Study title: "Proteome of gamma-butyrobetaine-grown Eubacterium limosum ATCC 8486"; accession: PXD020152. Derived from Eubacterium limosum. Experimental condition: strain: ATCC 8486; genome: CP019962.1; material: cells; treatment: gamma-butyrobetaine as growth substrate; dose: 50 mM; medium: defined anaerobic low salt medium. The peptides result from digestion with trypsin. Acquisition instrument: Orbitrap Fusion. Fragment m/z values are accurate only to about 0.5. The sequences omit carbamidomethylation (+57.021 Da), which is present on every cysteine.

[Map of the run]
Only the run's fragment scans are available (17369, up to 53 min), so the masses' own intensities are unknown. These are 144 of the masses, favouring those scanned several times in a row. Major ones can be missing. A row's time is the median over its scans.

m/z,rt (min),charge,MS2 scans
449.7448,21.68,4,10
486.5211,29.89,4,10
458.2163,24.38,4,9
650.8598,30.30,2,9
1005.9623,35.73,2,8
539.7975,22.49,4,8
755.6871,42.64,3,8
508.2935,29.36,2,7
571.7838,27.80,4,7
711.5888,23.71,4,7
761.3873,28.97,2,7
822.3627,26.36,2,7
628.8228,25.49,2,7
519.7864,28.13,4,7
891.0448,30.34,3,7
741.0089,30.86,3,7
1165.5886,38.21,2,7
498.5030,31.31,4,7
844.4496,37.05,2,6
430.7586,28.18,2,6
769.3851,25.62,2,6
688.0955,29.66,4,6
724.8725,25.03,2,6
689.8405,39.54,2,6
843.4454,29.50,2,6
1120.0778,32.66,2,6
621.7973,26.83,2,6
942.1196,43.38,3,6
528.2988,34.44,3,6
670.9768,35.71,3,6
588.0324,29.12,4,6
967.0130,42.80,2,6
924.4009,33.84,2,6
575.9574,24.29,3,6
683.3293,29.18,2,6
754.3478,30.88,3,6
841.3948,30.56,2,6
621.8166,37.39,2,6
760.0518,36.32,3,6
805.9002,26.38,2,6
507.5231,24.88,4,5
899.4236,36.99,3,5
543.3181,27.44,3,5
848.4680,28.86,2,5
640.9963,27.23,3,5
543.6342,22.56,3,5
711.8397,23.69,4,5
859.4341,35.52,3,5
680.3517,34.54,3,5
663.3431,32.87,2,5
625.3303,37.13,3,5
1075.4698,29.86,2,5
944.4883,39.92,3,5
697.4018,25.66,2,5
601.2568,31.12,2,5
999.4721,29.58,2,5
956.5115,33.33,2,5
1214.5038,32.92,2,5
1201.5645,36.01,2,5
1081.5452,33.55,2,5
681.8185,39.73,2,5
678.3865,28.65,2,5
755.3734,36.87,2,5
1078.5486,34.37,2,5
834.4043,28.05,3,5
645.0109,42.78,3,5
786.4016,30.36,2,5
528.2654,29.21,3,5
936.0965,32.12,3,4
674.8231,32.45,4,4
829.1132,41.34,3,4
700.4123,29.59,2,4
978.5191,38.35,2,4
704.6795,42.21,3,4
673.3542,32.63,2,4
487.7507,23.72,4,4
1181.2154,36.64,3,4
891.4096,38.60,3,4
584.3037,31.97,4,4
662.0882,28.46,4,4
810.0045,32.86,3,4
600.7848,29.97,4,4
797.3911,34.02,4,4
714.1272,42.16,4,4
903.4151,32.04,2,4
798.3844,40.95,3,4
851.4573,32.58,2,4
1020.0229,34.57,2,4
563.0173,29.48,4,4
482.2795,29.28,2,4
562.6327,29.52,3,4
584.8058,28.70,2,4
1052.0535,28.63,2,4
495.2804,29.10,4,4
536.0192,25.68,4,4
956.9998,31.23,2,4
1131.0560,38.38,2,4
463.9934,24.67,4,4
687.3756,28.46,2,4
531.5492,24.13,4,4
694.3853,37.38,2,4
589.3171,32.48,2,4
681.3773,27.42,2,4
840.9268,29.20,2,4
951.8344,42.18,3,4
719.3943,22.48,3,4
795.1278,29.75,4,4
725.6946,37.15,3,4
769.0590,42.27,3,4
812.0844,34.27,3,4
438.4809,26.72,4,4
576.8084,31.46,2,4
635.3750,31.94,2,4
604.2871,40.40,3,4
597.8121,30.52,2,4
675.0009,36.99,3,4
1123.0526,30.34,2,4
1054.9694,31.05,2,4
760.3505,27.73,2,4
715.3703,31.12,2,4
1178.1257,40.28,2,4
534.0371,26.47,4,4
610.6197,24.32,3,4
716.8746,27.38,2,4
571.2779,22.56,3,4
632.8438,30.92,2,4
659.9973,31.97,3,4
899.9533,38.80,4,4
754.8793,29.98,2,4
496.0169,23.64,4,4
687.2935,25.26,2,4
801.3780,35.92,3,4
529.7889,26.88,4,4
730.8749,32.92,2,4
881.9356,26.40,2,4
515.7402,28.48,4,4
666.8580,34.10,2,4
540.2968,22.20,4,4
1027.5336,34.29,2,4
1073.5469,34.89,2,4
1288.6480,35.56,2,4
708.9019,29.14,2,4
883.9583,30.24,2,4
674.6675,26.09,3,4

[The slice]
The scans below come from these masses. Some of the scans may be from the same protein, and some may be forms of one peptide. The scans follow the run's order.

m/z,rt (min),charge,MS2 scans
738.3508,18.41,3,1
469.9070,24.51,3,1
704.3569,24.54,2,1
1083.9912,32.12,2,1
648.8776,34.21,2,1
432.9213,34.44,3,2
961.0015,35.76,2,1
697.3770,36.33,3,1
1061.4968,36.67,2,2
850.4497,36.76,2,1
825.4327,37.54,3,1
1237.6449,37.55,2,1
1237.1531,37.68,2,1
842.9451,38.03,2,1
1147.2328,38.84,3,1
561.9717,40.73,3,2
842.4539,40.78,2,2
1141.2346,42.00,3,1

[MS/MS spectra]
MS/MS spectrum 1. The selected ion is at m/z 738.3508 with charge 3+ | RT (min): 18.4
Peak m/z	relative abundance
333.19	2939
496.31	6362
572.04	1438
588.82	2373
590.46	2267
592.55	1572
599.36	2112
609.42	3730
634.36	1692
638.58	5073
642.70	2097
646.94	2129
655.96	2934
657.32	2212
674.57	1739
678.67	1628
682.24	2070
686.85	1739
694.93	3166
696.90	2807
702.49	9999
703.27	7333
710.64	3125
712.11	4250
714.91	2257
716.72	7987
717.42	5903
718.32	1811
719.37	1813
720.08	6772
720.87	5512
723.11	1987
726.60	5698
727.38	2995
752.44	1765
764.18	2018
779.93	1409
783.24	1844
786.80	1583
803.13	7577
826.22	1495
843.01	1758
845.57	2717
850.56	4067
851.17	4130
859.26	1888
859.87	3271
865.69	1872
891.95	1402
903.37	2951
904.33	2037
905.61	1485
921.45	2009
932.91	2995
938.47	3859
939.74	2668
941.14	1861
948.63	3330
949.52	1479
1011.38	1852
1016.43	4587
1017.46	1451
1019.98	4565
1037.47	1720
Assigned peaks:
333.19 → y3
496.31 → y4
588.82 → b9 2+
599.36 → y10 2+
609.42 → y5
638.58 → b10 2+
655.96 → y11 2+
752.44 → b12 2+
803.13 → b13 2+
859.87 → b14 2+
903.37 → b7
904.33 → b7 iso1
921.45 → y8-NH3
938.47 → y8
941.14 → b15 2+ or y15-H2O 2+
1016.43 → b8
1017.46 → b8 iso1
1019.98 → b17 2+
1037.47 → y9
Possible peptides:
1. KDADYFYICVNNTIYGTR	99%
Protein: Phosphoserine aminotransferase (serC, A0AAC9W1M2)

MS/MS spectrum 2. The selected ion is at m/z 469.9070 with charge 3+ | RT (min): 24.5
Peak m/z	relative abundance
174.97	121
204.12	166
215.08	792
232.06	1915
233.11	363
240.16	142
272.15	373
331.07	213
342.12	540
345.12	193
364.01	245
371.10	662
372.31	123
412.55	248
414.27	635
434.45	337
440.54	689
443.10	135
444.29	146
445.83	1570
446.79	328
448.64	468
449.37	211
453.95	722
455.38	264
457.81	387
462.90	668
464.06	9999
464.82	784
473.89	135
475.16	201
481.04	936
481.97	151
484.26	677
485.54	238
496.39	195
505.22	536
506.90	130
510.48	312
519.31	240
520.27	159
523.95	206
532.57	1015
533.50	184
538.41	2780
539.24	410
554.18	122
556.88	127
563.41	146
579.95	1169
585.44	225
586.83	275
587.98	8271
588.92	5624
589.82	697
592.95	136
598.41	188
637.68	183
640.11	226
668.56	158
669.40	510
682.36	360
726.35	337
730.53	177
Assigned peaks:
232.06 → b2
272.15 → y2
371.10 → y3
464.06 → precursor-H2O 3+
484.26 → y4
519.31 → b9 2+
532.57 → y9 2+
579.95 → y10-H2O 2+
585.44 → y5
682.36 → y6
726.35 → b6
Possible peptides:
1. ACIDHEPTIVPR	99%
Protein: NAD(P)-dependent oxidoreductase (PTZ04_06920, A0ABT5UM28)

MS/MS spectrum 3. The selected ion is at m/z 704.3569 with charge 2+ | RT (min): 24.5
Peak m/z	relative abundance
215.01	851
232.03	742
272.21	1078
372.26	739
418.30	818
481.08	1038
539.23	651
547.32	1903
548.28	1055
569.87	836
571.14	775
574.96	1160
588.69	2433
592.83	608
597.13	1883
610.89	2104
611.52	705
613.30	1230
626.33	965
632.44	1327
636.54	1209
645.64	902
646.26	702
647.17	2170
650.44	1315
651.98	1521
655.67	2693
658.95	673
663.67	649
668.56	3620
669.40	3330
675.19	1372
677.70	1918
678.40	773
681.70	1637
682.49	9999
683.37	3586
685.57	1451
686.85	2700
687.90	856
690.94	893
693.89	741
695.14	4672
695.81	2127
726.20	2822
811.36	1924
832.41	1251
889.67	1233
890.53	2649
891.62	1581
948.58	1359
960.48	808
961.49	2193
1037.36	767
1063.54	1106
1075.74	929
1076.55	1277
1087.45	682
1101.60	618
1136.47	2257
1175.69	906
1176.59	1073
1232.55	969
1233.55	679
Same neutral mass as scan 2, at another charge and at about the same time. The peaks in common include that scan's b2, b6, y2 and y6.
Assigned peaks:
232.03 → b2
272.21 → y2
588.69 → y10 2+
597.13 → b5
668.56 → y11 2+
682.49 → y6
683.37 → y6 iso1
695.14 → precursor-H2O 2+
726.20 → b6
811.36 → y7
948.58 → y8
1037.36 → b9
1063.54 → y9
1136.47 → b10
1176.59 → y10
1233.55 → b11
Possible peptides:
1. ACIDHEPTIVPR	99%
Protein: NAD(P)-dependent oxidoreductase (PTZ04_06920, A0ABT5UM28)

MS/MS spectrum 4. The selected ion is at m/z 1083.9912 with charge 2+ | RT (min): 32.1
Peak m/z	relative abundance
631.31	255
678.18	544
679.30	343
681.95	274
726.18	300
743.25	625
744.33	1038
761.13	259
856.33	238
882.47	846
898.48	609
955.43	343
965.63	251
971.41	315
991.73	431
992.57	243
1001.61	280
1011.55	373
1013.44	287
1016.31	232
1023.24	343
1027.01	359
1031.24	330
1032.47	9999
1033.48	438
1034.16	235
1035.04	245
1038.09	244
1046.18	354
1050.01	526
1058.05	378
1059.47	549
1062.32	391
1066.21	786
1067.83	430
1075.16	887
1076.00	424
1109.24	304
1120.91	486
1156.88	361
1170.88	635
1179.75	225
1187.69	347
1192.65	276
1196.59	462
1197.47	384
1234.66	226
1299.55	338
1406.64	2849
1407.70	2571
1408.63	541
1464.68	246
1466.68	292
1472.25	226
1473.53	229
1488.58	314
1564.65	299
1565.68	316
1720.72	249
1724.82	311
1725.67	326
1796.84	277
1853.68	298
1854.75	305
Assigned peaks:
678.18 → y6
743.25 → b8-H2O
744.33 → b8-NH3
882.47 → y8
898.48 → y17 2+
971.41 → b10
1011.55 → y9
1027.01 → y20 2+
1075.16 → precursor-H2O 2+
1196.59 → y11
1197.47 → y11 iso1
1406.64 → y13
1407.70 → y13 iso1
1564.65 → y15
1565.68 → y15 iso1
1720.72 → b17-NH3
1724.82 → y16
1725.67 → y16 iso1
Possible peptides:
1. NAGEACGTPLNAEGFTFDPAK	99%
Protein: Uroporphyrinogen decarboxylase (URO-D) domain-containing protein (B2M23_08875, A0AAC9QTY9)

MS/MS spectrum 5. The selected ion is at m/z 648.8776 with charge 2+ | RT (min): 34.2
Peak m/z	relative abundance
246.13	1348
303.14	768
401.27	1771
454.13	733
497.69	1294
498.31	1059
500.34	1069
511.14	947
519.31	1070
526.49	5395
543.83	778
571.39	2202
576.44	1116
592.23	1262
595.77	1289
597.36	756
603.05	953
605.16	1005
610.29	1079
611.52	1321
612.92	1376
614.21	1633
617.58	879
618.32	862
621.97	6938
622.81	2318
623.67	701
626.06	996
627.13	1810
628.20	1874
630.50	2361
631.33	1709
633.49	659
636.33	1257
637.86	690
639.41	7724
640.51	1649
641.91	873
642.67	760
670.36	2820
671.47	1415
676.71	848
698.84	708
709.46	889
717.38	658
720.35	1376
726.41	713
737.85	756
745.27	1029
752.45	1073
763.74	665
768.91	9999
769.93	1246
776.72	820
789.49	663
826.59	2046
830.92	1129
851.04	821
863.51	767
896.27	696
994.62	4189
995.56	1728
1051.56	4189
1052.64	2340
Assigned peaks:
246.13 → b2
303.14 → b3
401.27 → y3
454.13 → b5-NH3
500.34 → y4
511.14 → b6-NH3
526.49 → y11 2+
571.39 → y5
610.29 → b7-NH3
627.13 → b7
639.41 → precursor-H2O 2+
670.36 → y6
671.47 → y6 iso1
726.41 → b8
752.45 → y7-NH3
826.59 → y8
896.27 → b10
994.62 → y10
995.56 → y10 iso1
1051.56 → y11
1052.64 → y11 iso1
Possible peptides:
1. NMGPAGVVAVIIR	99%
Protein: Phosphoserine aminotransferase (serC, A0AAC9W1M2)

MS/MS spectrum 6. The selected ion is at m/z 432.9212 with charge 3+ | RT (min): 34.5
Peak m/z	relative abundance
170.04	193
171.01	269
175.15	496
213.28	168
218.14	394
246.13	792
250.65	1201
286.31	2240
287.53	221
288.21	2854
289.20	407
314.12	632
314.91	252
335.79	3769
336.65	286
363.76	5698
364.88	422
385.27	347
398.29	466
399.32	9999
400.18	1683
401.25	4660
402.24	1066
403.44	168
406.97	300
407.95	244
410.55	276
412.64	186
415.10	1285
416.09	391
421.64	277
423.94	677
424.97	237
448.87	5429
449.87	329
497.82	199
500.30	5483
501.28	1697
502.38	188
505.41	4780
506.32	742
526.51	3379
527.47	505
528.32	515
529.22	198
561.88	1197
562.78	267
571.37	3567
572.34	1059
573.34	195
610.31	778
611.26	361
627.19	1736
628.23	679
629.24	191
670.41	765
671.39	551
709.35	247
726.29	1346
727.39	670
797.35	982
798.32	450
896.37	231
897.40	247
The same neutral mass as scan 5, at another charge and at about the same time. Shared peaks include scan 5's b7, b8, b10, y3, y4, y5, y6 and y11 2+.
Assigned peaks:
175.15 → y1
218.14 → a2
246.13 → b2
250.65 → y4 2+
286.31 → y5 2+
288.21 → y2
314.12 → b7 2+
335.79 → y6 2+
363.76 → b8 2+
385.27 → y7 2+
399.32 → b9 2+
401.25 → y3
402.24 → y3 iso1
448.87 → b10 2+
500.30 → y4
501.28 → y4 iso1
505.41 → b11 2+
526.51 → y11 2+
528.32 → b6
529.22 → b6 iso1
561.88 → b12 2+
571.37 → y5
572.34 → y5 iso1
627.19 → b7
628.23 → b7 iso1
670.41 → y6
726.29 → b8
727.39 → b8 iso1
797.35 → b9
798.32 → b9 iso1
896.37 → b10
Possible peptides:
1. NMGPAGVVAVIIR	99%
Protein: Phosphoserine aminotransferase (serC, A0AAC9W1M2)

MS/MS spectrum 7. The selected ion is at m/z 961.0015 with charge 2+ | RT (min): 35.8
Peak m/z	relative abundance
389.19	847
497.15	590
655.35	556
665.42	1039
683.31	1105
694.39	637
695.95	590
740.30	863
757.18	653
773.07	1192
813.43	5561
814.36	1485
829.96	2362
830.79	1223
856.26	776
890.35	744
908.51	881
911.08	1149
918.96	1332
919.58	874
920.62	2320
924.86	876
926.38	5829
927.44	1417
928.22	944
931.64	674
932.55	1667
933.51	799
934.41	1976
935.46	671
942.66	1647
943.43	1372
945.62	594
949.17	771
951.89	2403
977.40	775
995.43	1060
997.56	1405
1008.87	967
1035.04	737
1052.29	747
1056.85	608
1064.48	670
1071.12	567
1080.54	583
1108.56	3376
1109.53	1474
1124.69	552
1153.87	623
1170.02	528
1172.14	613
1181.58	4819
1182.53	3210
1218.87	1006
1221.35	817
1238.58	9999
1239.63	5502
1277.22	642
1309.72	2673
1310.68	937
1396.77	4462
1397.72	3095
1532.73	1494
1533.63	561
Assigned peaks:
389.19 → y3
497.15 → a4
683.31 → b6
740.30 → b7
813.43 → y7
814.36 → y7 iso1
829.96 → y16 2+
908.51 → y8-H2O
926.38 → y8
927.44 → y8 iso1
951.89 → precursor-H2O 2+
977.40 → b10-H2O
995.43 → b10
997.56 → y9
1080.54 → a11
1108.56 → b11
1109.53 → b11 iso1
1181.58 → y11
1182.53 → y11 iso1
1238.58 → y12
1239.63 → y12 iso1
1309.72 → y13
1310.68 → y13 iso1
1396.77 → y14
1397.72 → y14 iso1
1532.73 → b15
1533.63 → b15 iso1
Possible peptides:
1. VYN[Deamidated]FSAGPSALPVEVLEK	85%
Protein: Phosphoserine aminotransferase (serC, A0AAC9W1M2)

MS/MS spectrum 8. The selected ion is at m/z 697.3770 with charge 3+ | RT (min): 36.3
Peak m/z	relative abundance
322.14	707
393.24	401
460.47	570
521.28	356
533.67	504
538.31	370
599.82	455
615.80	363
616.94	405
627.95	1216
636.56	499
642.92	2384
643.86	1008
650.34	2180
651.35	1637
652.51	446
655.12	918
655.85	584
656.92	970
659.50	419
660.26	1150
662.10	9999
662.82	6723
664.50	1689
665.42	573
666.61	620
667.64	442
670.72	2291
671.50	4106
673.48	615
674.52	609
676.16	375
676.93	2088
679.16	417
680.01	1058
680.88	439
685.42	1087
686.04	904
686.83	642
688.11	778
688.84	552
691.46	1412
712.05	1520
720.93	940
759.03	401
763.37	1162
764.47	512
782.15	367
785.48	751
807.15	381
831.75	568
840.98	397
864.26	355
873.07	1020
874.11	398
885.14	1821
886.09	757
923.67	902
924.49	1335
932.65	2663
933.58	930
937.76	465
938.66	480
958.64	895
Assigned peaks:
322.14 → y2
521.28 → y4
650.34 → y5
664.50 → b12 2+
691.46 → precursor-H2O 3+
712.05 → b13-H2O 2+
720.93 → b13 2+
763.37 → y6
764.47 → y6 iso1
785.48 → b14 2+
885.14 → b16 2+
923.67 → y16-H2O 2+
932.65 → y16 2+
958.64 → b17 2+
Possible peptides:
1. ILAIDKETLDNTIEQAFR	90%
Protein: Helix-turn-helix domain containing protein (B2M23_20245, A0AAC9W5E8)

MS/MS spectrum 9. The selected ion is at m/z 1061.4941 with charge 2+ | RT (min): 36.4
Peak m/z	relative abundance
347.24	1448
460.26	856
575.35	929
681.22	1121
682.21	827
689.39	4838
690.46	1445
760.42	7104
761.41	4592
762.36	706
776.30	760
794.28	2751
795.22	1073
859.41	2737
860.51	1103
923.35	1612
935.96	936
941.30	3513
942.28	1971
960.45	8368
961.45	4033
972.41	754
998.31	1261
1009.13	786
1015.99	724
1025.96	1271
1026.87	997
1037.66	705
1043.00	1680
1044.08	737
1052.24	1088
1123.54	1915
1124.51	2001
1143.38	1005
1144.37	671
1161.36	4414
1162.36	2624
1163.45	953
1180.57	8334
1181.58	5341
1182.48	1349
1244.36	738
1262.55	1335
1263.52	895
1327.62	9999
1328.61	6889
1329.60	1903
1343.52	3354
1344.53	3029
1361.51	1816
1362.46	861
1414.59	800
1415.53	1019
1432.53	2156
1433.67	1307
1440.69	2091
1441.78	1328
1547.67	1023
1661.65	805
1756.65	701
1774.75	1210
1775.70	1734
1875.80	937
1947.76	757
Assigned peaks: nothing assigned
Possible peptides: unknown

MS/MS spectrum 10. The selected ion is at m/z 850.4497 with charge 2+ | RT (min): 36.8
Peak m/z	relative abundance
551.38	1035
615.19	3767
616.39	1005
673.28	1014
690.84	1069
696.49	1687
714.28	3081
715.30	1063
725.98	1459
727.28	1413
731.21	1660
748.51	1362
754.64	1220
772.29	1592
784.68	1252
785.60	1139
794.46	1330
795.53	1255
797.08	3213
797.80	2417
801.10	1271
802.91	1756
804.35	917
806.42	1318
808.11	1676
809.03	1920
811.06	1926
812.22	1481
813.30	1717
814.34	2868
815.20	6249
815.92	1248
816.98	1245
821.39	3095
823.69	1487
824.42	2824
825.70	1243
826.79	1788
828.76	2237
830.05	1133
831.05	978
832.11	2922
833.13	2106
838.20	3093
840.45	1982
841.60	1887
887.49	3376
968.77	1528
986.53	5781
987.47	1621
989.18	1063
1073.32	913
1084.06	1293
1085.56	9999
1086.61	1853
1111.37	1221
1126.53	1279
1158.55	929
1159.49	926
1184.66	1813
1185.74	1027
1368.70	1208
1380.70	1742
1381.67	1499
Assigned peaks:
615.19 → b6
616.39 → b6 iso1
673.28 → y6
690.84 → y13 2+
714.28 → b7
715.30 → b7 iso1
748.51 → y14 2+
772.29 → y7
813.30 → b8
887.49 → y8
986.53 → y9
987.47 → y9 iso1
1085.56 → y10
1086.61 → y10 iso1
1126.53 → b11
1184.66 → y11
1185.74 → y11 iso1
1368.70 → b13
1380.70 → y13
1381.67 → y13 iso1
Possible peptides:
1. GM[Oxidation]DPVVVVDVVLENAK	99%
Protein: NAD(P)-dependent oxidoreductase (PTZ04_06920, A0ABT5UM28)

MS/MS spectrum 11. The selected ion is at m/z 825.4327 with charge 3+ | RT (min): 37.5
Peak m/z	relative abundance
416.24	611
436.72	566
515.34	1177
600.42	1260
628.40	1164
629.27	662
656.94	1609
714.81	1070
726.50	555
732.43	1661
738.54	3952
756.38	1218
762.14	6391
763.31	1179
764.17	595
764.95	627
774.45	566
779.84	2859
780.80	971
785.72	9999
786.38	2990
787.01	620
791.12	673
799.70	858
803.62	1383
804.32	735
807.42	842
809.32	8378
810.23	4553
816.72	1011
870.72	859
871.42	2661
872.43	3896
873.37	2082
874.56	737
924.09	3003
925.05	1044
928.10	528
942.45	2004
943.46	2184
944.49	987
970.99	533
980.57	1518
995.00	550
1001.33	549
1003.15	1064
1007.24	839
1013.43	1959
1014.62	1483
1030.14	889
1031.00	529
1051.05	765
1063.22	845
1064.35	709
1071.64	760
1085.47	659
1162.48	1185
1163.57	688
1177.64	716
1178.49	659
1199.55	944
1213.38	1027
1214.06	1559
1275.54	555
Assigned peaks:
416.24 → y3
515.34 → y4
600.42 → y10 2+
628.40 → y5
656.94 → y11 2+
756.38 → y13 2+
871.42 → y15 2+
924.09 → b17 2+
980.57 → b18 2+
1003.15 → y17 2+
1030.14 → b19 2+
1162.48 → b11
1163.57 → b11 iso1
1199.55 → y10
1275.54 → b12
Possible peptides:
1. AGEVITYDDVVLNN[Deamidated]DNLIVQLR	50%
2. AGEVITYDDVVLNNDN[Deamidated]LIVQLR	20%
3. AGEVITYDDVVLN[Deamidated]NDNLIVQLR	20%
Protein: NAD(P)-dependent oxidoreductase (PTZ04_06920, A0ABT5UM28)

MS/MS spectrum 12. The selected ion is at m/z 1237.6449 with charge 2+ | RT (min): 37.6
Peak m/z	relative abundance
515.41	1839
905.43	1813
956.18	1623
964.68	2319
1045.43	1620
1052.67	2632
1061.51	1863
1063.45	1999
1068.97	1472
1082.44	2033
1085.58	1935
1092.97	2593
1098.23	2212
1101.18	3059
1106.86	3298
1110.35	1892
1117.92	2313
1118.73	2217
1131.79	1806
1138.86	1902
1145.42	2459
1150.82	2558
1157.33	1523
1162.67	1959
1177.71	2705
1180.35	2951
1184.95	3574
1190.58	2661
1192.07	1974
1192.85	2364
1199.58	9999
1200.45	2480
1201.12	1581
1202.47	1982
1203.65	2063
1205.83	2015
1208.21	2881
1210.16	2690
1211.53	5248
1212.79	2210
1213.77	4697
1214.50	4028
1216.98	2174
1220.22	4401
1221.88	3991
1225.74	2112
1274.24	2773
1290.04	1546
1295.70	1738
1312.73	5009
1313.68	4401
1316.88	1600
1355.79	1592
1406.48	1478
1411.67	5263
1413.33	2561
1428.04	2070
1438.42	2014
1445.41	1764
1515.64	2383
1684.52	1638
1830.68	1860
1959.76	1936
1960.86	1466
Assigned peaks:
515.41 → y4
1045.43 → b10-H2O
1063.45 → b10
1085.58 → y9
1162.67 → b11
1199.58 → y10
1200.45 → y10 iso1
1295.70 → y11-NH3
1312.73 → y11
1313.68 → y11 iso1
1411.67 → y12
1959.76 → b18
1960.86 → b18 iso1
Possible peptides:
1. AGEVITYDDVVLNNDN[Deamidated]LIVQLR	55%
2. AGEVITYDDVVLNN[Deamidated]DNLIVQLR	30%
Protein: NAD(P)-dependent oxidoreductase (PTZ04_06920, A0ABT5UM28)

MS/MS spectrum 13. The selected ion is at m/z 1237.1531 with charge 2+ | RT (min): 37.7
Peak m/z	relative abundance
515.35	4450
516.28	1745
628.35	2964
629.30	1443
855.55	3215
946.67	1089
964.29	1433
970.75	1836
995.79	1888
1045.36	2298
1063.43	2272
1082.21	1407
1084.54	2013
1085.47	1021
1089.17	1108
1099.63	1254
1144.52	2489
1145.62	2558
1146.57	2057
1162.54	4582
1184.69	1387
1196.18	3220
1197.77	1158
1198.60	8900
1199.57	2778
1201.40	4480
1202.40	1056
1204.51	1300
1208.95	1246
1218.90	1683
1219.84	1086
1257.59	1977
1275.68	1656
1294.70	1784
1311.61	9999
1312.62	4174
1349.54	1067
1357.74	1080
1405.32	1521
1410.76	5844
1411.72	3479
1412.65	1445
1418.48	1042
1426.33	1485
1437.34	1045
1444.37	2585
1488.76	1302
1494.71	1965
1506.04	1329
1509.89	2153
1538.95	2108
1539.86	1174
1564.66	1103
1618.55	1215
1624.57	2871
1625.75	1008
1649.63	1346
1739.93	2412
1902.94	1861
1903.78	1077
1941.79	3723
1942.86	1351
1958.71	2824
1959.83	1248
Assigned peaks:
515.35 → y4
516.28 → y4 iso1
628.35 → y5
629.30 → y5 iso1
855.55 → y7
964.29 → b9
970.75 → y8
1045.36 → b10-H2O
1063.43 → b10
1084.54 → y9
1085.47 → y9 iso1
1144.52 → b11-H2O
1162.54 → b11
1198.60 → y10
1199.57 → y10 iso1
1201.40 → y21 2+
1257.59 → b12-H2O
1275.68 → b12
1294.70 → y11-NH3
1311.61 → y11
1312.62 → y11 iso1
1410.76 → y12
1411.72 → y12 iso1
1509.89 → y13
1618.55 → b15
1739.93 → y15
1902.94 → y16
1903.78 → y16 iso1
1941.79 → b18-NH3
1942.86 → b18-NH3 iso1
Possible peptides:
1. AGEVITYDDVVLNNDNLIVQLR	99%
Protein: NAD(P)-dependent oxidoreductase (PTZ04_06920, A0ABT5UM28)

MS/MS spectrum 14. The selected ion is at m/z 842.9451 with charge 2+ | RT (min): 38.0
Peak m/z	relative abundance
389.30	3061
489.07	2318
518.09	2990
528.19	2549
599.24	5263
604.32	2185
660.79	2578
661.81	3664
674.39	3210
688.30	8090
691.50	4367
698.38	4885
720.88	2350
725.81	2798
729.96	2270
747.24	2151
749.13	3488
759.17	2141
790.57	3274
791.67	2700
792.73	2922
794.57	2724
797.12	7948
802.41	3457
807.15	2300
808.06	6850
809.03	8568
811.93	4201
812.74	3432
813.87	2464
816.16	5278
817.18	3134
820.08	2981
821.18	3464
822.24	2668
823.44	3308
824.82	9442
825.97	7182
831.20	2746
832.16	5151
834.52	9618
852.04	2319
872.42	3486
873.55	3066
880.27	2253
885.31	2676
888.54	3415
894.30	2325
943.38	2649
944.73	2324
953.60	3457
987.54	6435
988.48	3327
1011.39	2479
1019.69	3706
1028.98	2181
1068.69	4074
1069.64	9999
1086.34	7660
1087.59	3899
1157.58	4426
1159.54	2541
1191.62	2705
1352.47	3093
Assigned peaks:
599.24 → b6
674.39 → y6
691.50 → y13 2+
698.38 → b7
749.13 → y14 2+
888.54 → y8
894.30 → b9-H2O
987.54 → y9
988.48 → y9 iso1
1011.39 → b10
1086.34 → y10
Possible peptides:
1. GMDPVVVVDVVLEN[Deamidated]AK	60%
Protein: NAD(P)-dependent oxidoreductase (PTZ04_06920, A0ABT5UM28), if the peptide is right

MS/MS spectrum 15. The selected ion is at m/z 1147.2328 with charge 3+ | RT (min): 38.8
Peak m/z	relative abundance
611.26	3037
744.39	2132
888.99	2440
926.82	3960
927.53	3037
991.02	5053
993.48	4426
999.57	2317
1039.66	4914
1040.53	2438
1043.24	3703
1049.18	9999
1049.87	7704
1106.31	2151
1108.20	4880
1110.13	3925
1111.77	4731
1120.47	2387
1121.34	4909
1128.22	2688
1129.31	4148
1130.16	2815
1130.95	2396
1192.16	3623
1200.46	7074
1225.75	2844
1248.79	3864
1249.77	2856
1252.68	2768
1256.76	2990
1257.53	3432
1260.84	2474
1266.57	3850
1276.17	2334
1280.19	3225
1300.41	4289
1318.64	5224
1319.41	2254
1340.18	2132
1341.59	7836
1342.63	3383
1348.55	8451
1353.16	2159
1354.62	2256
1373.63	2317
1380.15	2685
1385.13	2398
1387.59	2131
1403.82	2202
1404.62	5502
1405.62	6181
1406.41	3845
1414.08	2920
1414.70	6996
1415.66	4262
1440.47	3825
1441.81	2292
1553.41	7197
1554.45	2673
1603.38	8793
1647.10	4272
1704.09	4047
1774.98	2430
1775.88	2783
Assigned peaks:
611.26 → y5
999.57 → b18 2+
1039.66 → y9
1040.53 → y9 iso1
1043.24 → b19 2+
1049.18 → y19 2+
1200.46 → b22 2+
1225.75 → b11-NH3
1256.76 → b23 2+
1266.57 → y11
1300.41 → b24 2+
1341.59 → b12
1342.63 → b12 iso1
1348.55 → y25 2+
1404.62 → y26 2+
1414.08 → b26 2+
1553.41 → b28 2+
Possible peptides:
1. FRPDNLPETGDVPLIADM[Oxidation]SSNILSEVYDVSK via the M+2 peak	70%
2. FRPDN[Deamidated]LPETGDVPLIADM[Oxidation]SSNILSEVYDVSK via the M+1 peak	15%
3. FRPDNLPETGDVPLIADM[Oxidation]SSN[Deamidated]ILSEVYDVSK via the M+1 peak	5%
Protein: Phosphoserine aminotransferase (serC, A0AAC9W1M2)

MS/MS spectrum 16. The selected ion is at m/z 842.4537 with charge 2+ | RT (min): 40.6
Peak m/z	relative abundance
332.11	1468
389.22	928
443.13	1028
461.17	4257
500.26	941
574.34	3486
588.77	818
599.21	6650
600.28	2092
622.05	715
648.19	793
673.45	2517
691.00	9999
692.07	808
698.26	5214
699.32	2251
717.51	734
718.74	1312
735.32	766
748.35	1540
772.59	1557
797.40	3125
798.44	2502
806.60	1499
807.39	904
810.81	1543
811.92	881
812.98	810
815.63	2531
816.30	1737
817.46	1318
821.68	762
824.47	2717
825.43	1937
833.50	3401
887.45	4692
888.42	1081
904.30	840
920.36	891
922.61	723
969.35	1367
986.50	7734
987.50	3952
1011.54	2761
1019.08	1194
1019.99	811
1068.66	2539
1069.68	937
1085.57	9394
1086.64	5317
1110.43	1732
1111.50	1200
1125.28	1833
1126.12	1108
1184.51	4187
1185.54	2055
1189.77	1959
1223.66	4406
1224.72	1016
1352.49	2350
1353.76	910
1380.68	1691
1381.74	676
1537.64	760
Relative to scan 10, this peptide measures about 15.99 Da lighter. Shared peaks include scan 10's y6, y8, y9, y10, y11, y13, y13 2+ and y14 2+. Shifted by that mass: scan 10's b6 to 599.21, b7 to 698.26, b8 to 797.40, b11 to 1110.43.
Assigned peaks:
332.11 → y3
443.13 → y4-H2O
461.17 → y4
500.26 → b5
574.34 → y5
599.21 → b6
600.28 → b6 iso1
673.45 → y6
691.00 → y13 2+
698.26 → b7
699.32 → b7 iso1
748.35 → y14 2+
797.40 → b8
833.50 → precursor-H2O 2+
887.45 → y8
888.42 → y8 iso1
986.50 → y9
987.50 → y9 iso1
1011.54 → b10
1085.57 → y10
1086.64 → y10 iso1
1110.43 → b11
1111.50 → b11 iso1
1184.51 → y11
1185.54 → y11 iso1
1223.66 → b12
1224.72 → b12 iso1
1380.68 → y13
1381.74 → y13 iso1
1537.64 → b15
Possible peptides:
1. GMDPVVVVDVVLENAK	99%
Protein: NAD(P)-dependent oxidoreductase (PTZ04_06920, A0ABT5UM28)

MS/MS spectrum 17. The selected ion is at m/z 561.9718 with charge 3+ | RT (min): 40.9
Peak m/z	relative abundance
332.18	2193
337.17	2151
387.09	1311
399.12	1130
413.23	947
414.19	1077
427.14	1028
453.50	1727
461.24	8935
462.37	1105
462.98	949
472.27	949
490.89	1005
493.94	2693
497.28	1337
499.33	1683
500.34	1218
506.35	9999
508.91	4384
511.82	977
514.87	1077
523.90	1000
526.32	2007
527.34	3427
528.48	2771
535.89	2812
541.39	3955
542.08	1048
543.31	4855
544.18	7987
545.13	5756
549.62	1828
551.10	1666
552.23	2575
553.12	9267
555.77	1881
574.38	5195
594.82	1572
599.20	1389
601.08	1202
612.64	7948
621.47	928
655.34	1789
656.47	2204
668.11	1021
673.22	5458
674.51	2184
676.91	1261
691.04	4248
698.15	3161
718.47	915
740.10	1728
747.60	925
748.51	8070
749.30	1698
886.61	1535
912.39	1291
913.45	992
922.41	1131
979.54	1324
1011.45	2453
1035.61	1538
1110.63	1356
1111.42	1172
The same neutral mass as scan 16, at another charge and at about the same time. Recurring here: that scan's b10, b11, y3, y4, y5, y6, y13 2+ and y14 2+.
Assigned peaks:
332.18 → y3
399.12 → b8 2+
461.24 → y4
462.37 → y4 iso1
493.94 → y9 2+
506.35 → b10 2+
543.31 → y10 2+
555.77 → b11 2+
574.38 → y5
599.20 → b6
612.64 → b12 2+
655.34 → y6-H2O
673.22 → y6
676.91 → b13 2+
691.04 → y13 2+
698.15 → b7
748.51 → y14 2+
912.39 → b9
1011.45 → b10
1110.63 → b11
Possible peptides:
1. GMDPVVVVDVVLENAK	99%
Protein: NAD(P)-dependent oxidoreductase (PTZ04_06920, A0ABT5UM28)

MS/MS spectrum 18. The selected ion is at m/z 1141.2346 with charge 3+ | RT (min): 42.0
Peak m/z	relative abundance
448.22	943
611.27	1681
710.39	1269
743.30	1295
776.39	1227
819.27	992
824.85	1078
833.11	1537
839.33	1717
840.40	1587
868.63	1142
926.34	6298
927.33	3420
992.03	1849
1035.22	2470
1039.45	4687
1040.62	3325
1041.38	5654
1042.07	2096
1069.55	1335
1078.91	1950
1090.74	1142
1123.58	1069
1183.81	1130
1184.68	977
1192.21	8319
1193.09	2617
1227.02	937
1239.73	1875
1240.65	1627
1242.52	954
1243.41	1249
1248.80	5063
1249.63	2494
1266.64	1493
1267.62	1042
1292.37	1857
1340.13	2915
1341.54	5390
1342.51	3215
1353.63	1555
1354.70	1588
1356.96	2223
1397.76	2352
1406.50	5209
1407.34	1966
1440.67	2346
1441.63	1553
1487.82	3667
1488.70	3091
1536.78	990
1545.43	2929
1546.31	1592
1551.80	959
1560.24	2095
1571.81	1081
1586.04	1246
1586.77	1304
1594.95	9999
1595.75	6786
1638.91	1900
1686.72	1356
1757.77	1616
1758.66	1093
Assigned peaks:
448.22 → y4
611.27 → y5
710.39 → y6
743.30 → b6
776.39 → b14 2+
833.11 → b15 2+
839.33 → y7
868.63 → b16 2+
926.34 → y8
927.33 → y8 iso1
1035.22 → b19 2+
1039.45 → y9
1040.62 → y9 iso1
1041.38 → y19 2+
1069.55 → b20-H2O 2+
1078.91 → b20 2+
1090.74 → y20 2+
1192.21 → b22 2+
1227.02 → y23 2+
1239.73 → b23-H2O 2+
1242.52 → b11
1248.80 → b23 2+
1266.64 → y11
1267.62 → y11 iso1
1292.37 → b24 2+
1340.13 → y25 2+
1341.54 → b12
1342.51 → b12 iso1
1353.63 → y12
1354.70 → y12 iso1
1356.96 → b25 2+
1406.50 → b26 2+
1440.67 → y13
1441.63 → y13 iso1
1487.82 → b27 2+
1545.43 → b28 2+
1551.80 → b14
1560.24 → y29 2+
1571.81 → y14
1594.95 → b29 2+
1686.72 → y15
1757.77 → y16
1758.66 → y16 iso1
Possible peptides:
1. FRPDNLPETGDVPLIADMSSNILSEVYDVSK	99%
Protein: Phosphoserine aminotransferase (serC, A0AAC9W1M2)

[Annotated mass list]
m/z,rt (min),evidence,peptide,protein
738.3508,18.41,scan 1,KDADYFYICVNNTIYGTR,serC
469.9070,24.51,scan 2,ACIDHEPTIVPR,NAD(P)-dependent oxidoreductase (A0ABT5UM28)
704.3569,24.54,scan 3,ACIDHEPTIVPR,NAD(P)-dependent oxidoreductase (A0ABT5UM28)
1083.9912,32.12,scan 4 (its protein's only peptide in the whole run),NAGEACGTPLNAEGFTFDPAK,Uroporphyrinogen decarboxylase (URO-D) domain-containing protein (A0AAC9QTY9) (rests on one peptide)
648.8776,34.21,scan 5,NMGPAGVVAVIIR,serC
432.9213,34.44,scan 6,NMGPAGVVAVIIR,serC
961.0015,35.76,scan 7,VYN[Deamidated]FSAGPSALPVEVLEK,serC
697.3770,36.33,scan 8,ILAIDKETLDNTIEQAFR,Helix-turn-helix domain containing protein (A0AAC9W5E8)
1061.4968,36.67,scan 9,unassigned,-
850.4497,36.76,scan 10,GM[Oxidation]DPVVVVDVVLENAK,NAD(P)-dependent oxidoreductase (A0ABT5UM28)
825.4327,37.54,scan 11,AGEVITYDDVVLNN[Deamidated]DNLIVQLR (site uncertain),NAD(P)-dependent oxidoreductase (A0ABT5UM28)
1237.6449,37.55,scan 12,AGEVITYDDVVLNNDN[Deamidated]LIVQLR (site uncertain),NAD(P)-dependent oxidoreductase (A0ABT5UM28)
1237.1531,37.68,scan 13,AGEVITYDDVVLNNDNLIVQLR,NAD(P)-dependent oxidoreductase (A0ABT5UM28)
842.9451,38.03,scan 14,GMDPVVVVDVVLEN[Deamidated]AK (uncertain),"NAD(P)-dependent oxidoreductase (A0ABT5UM28), if the peptide is right"
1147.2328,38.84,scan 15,FRPDNLPETGDVPLIADM[Oxidation]SSNILSEVYDVSK via the M+2 peak (uncertain),serC
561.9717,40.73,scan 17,GMDPVVVVDVVLENAK,NAD(P)-dependent oxidoreductase (A0ABT5UM28)
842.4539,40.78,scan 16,GMDPVVVVDVVLENAK,NAD(P)-dependent oxidoreductase (A0ABT5UM28)
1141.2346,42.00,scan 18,FRPDNLPETGDVPLIADMSSNILSEVYDVSK,serC

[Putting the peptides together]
- Scans 1, 5, 6, 7, 15 and 18: 4 peptides of Phosphoserine aminotransferase (serC, A0AAC9W1M2). These scans cover residues 4-21, 140-188 and 199-211 of its 362 residues.
- Scans 2, 3, 10, 11, 12, 13, 16 and 17: 3 peptides of NAD(P)-dependent oxidoreductase (PTZ04_06920, A0ABT5UM28). These scans cover residues 41-56, 331-342 and 404-425 of its 433 residues. Scan 14 may belong here too.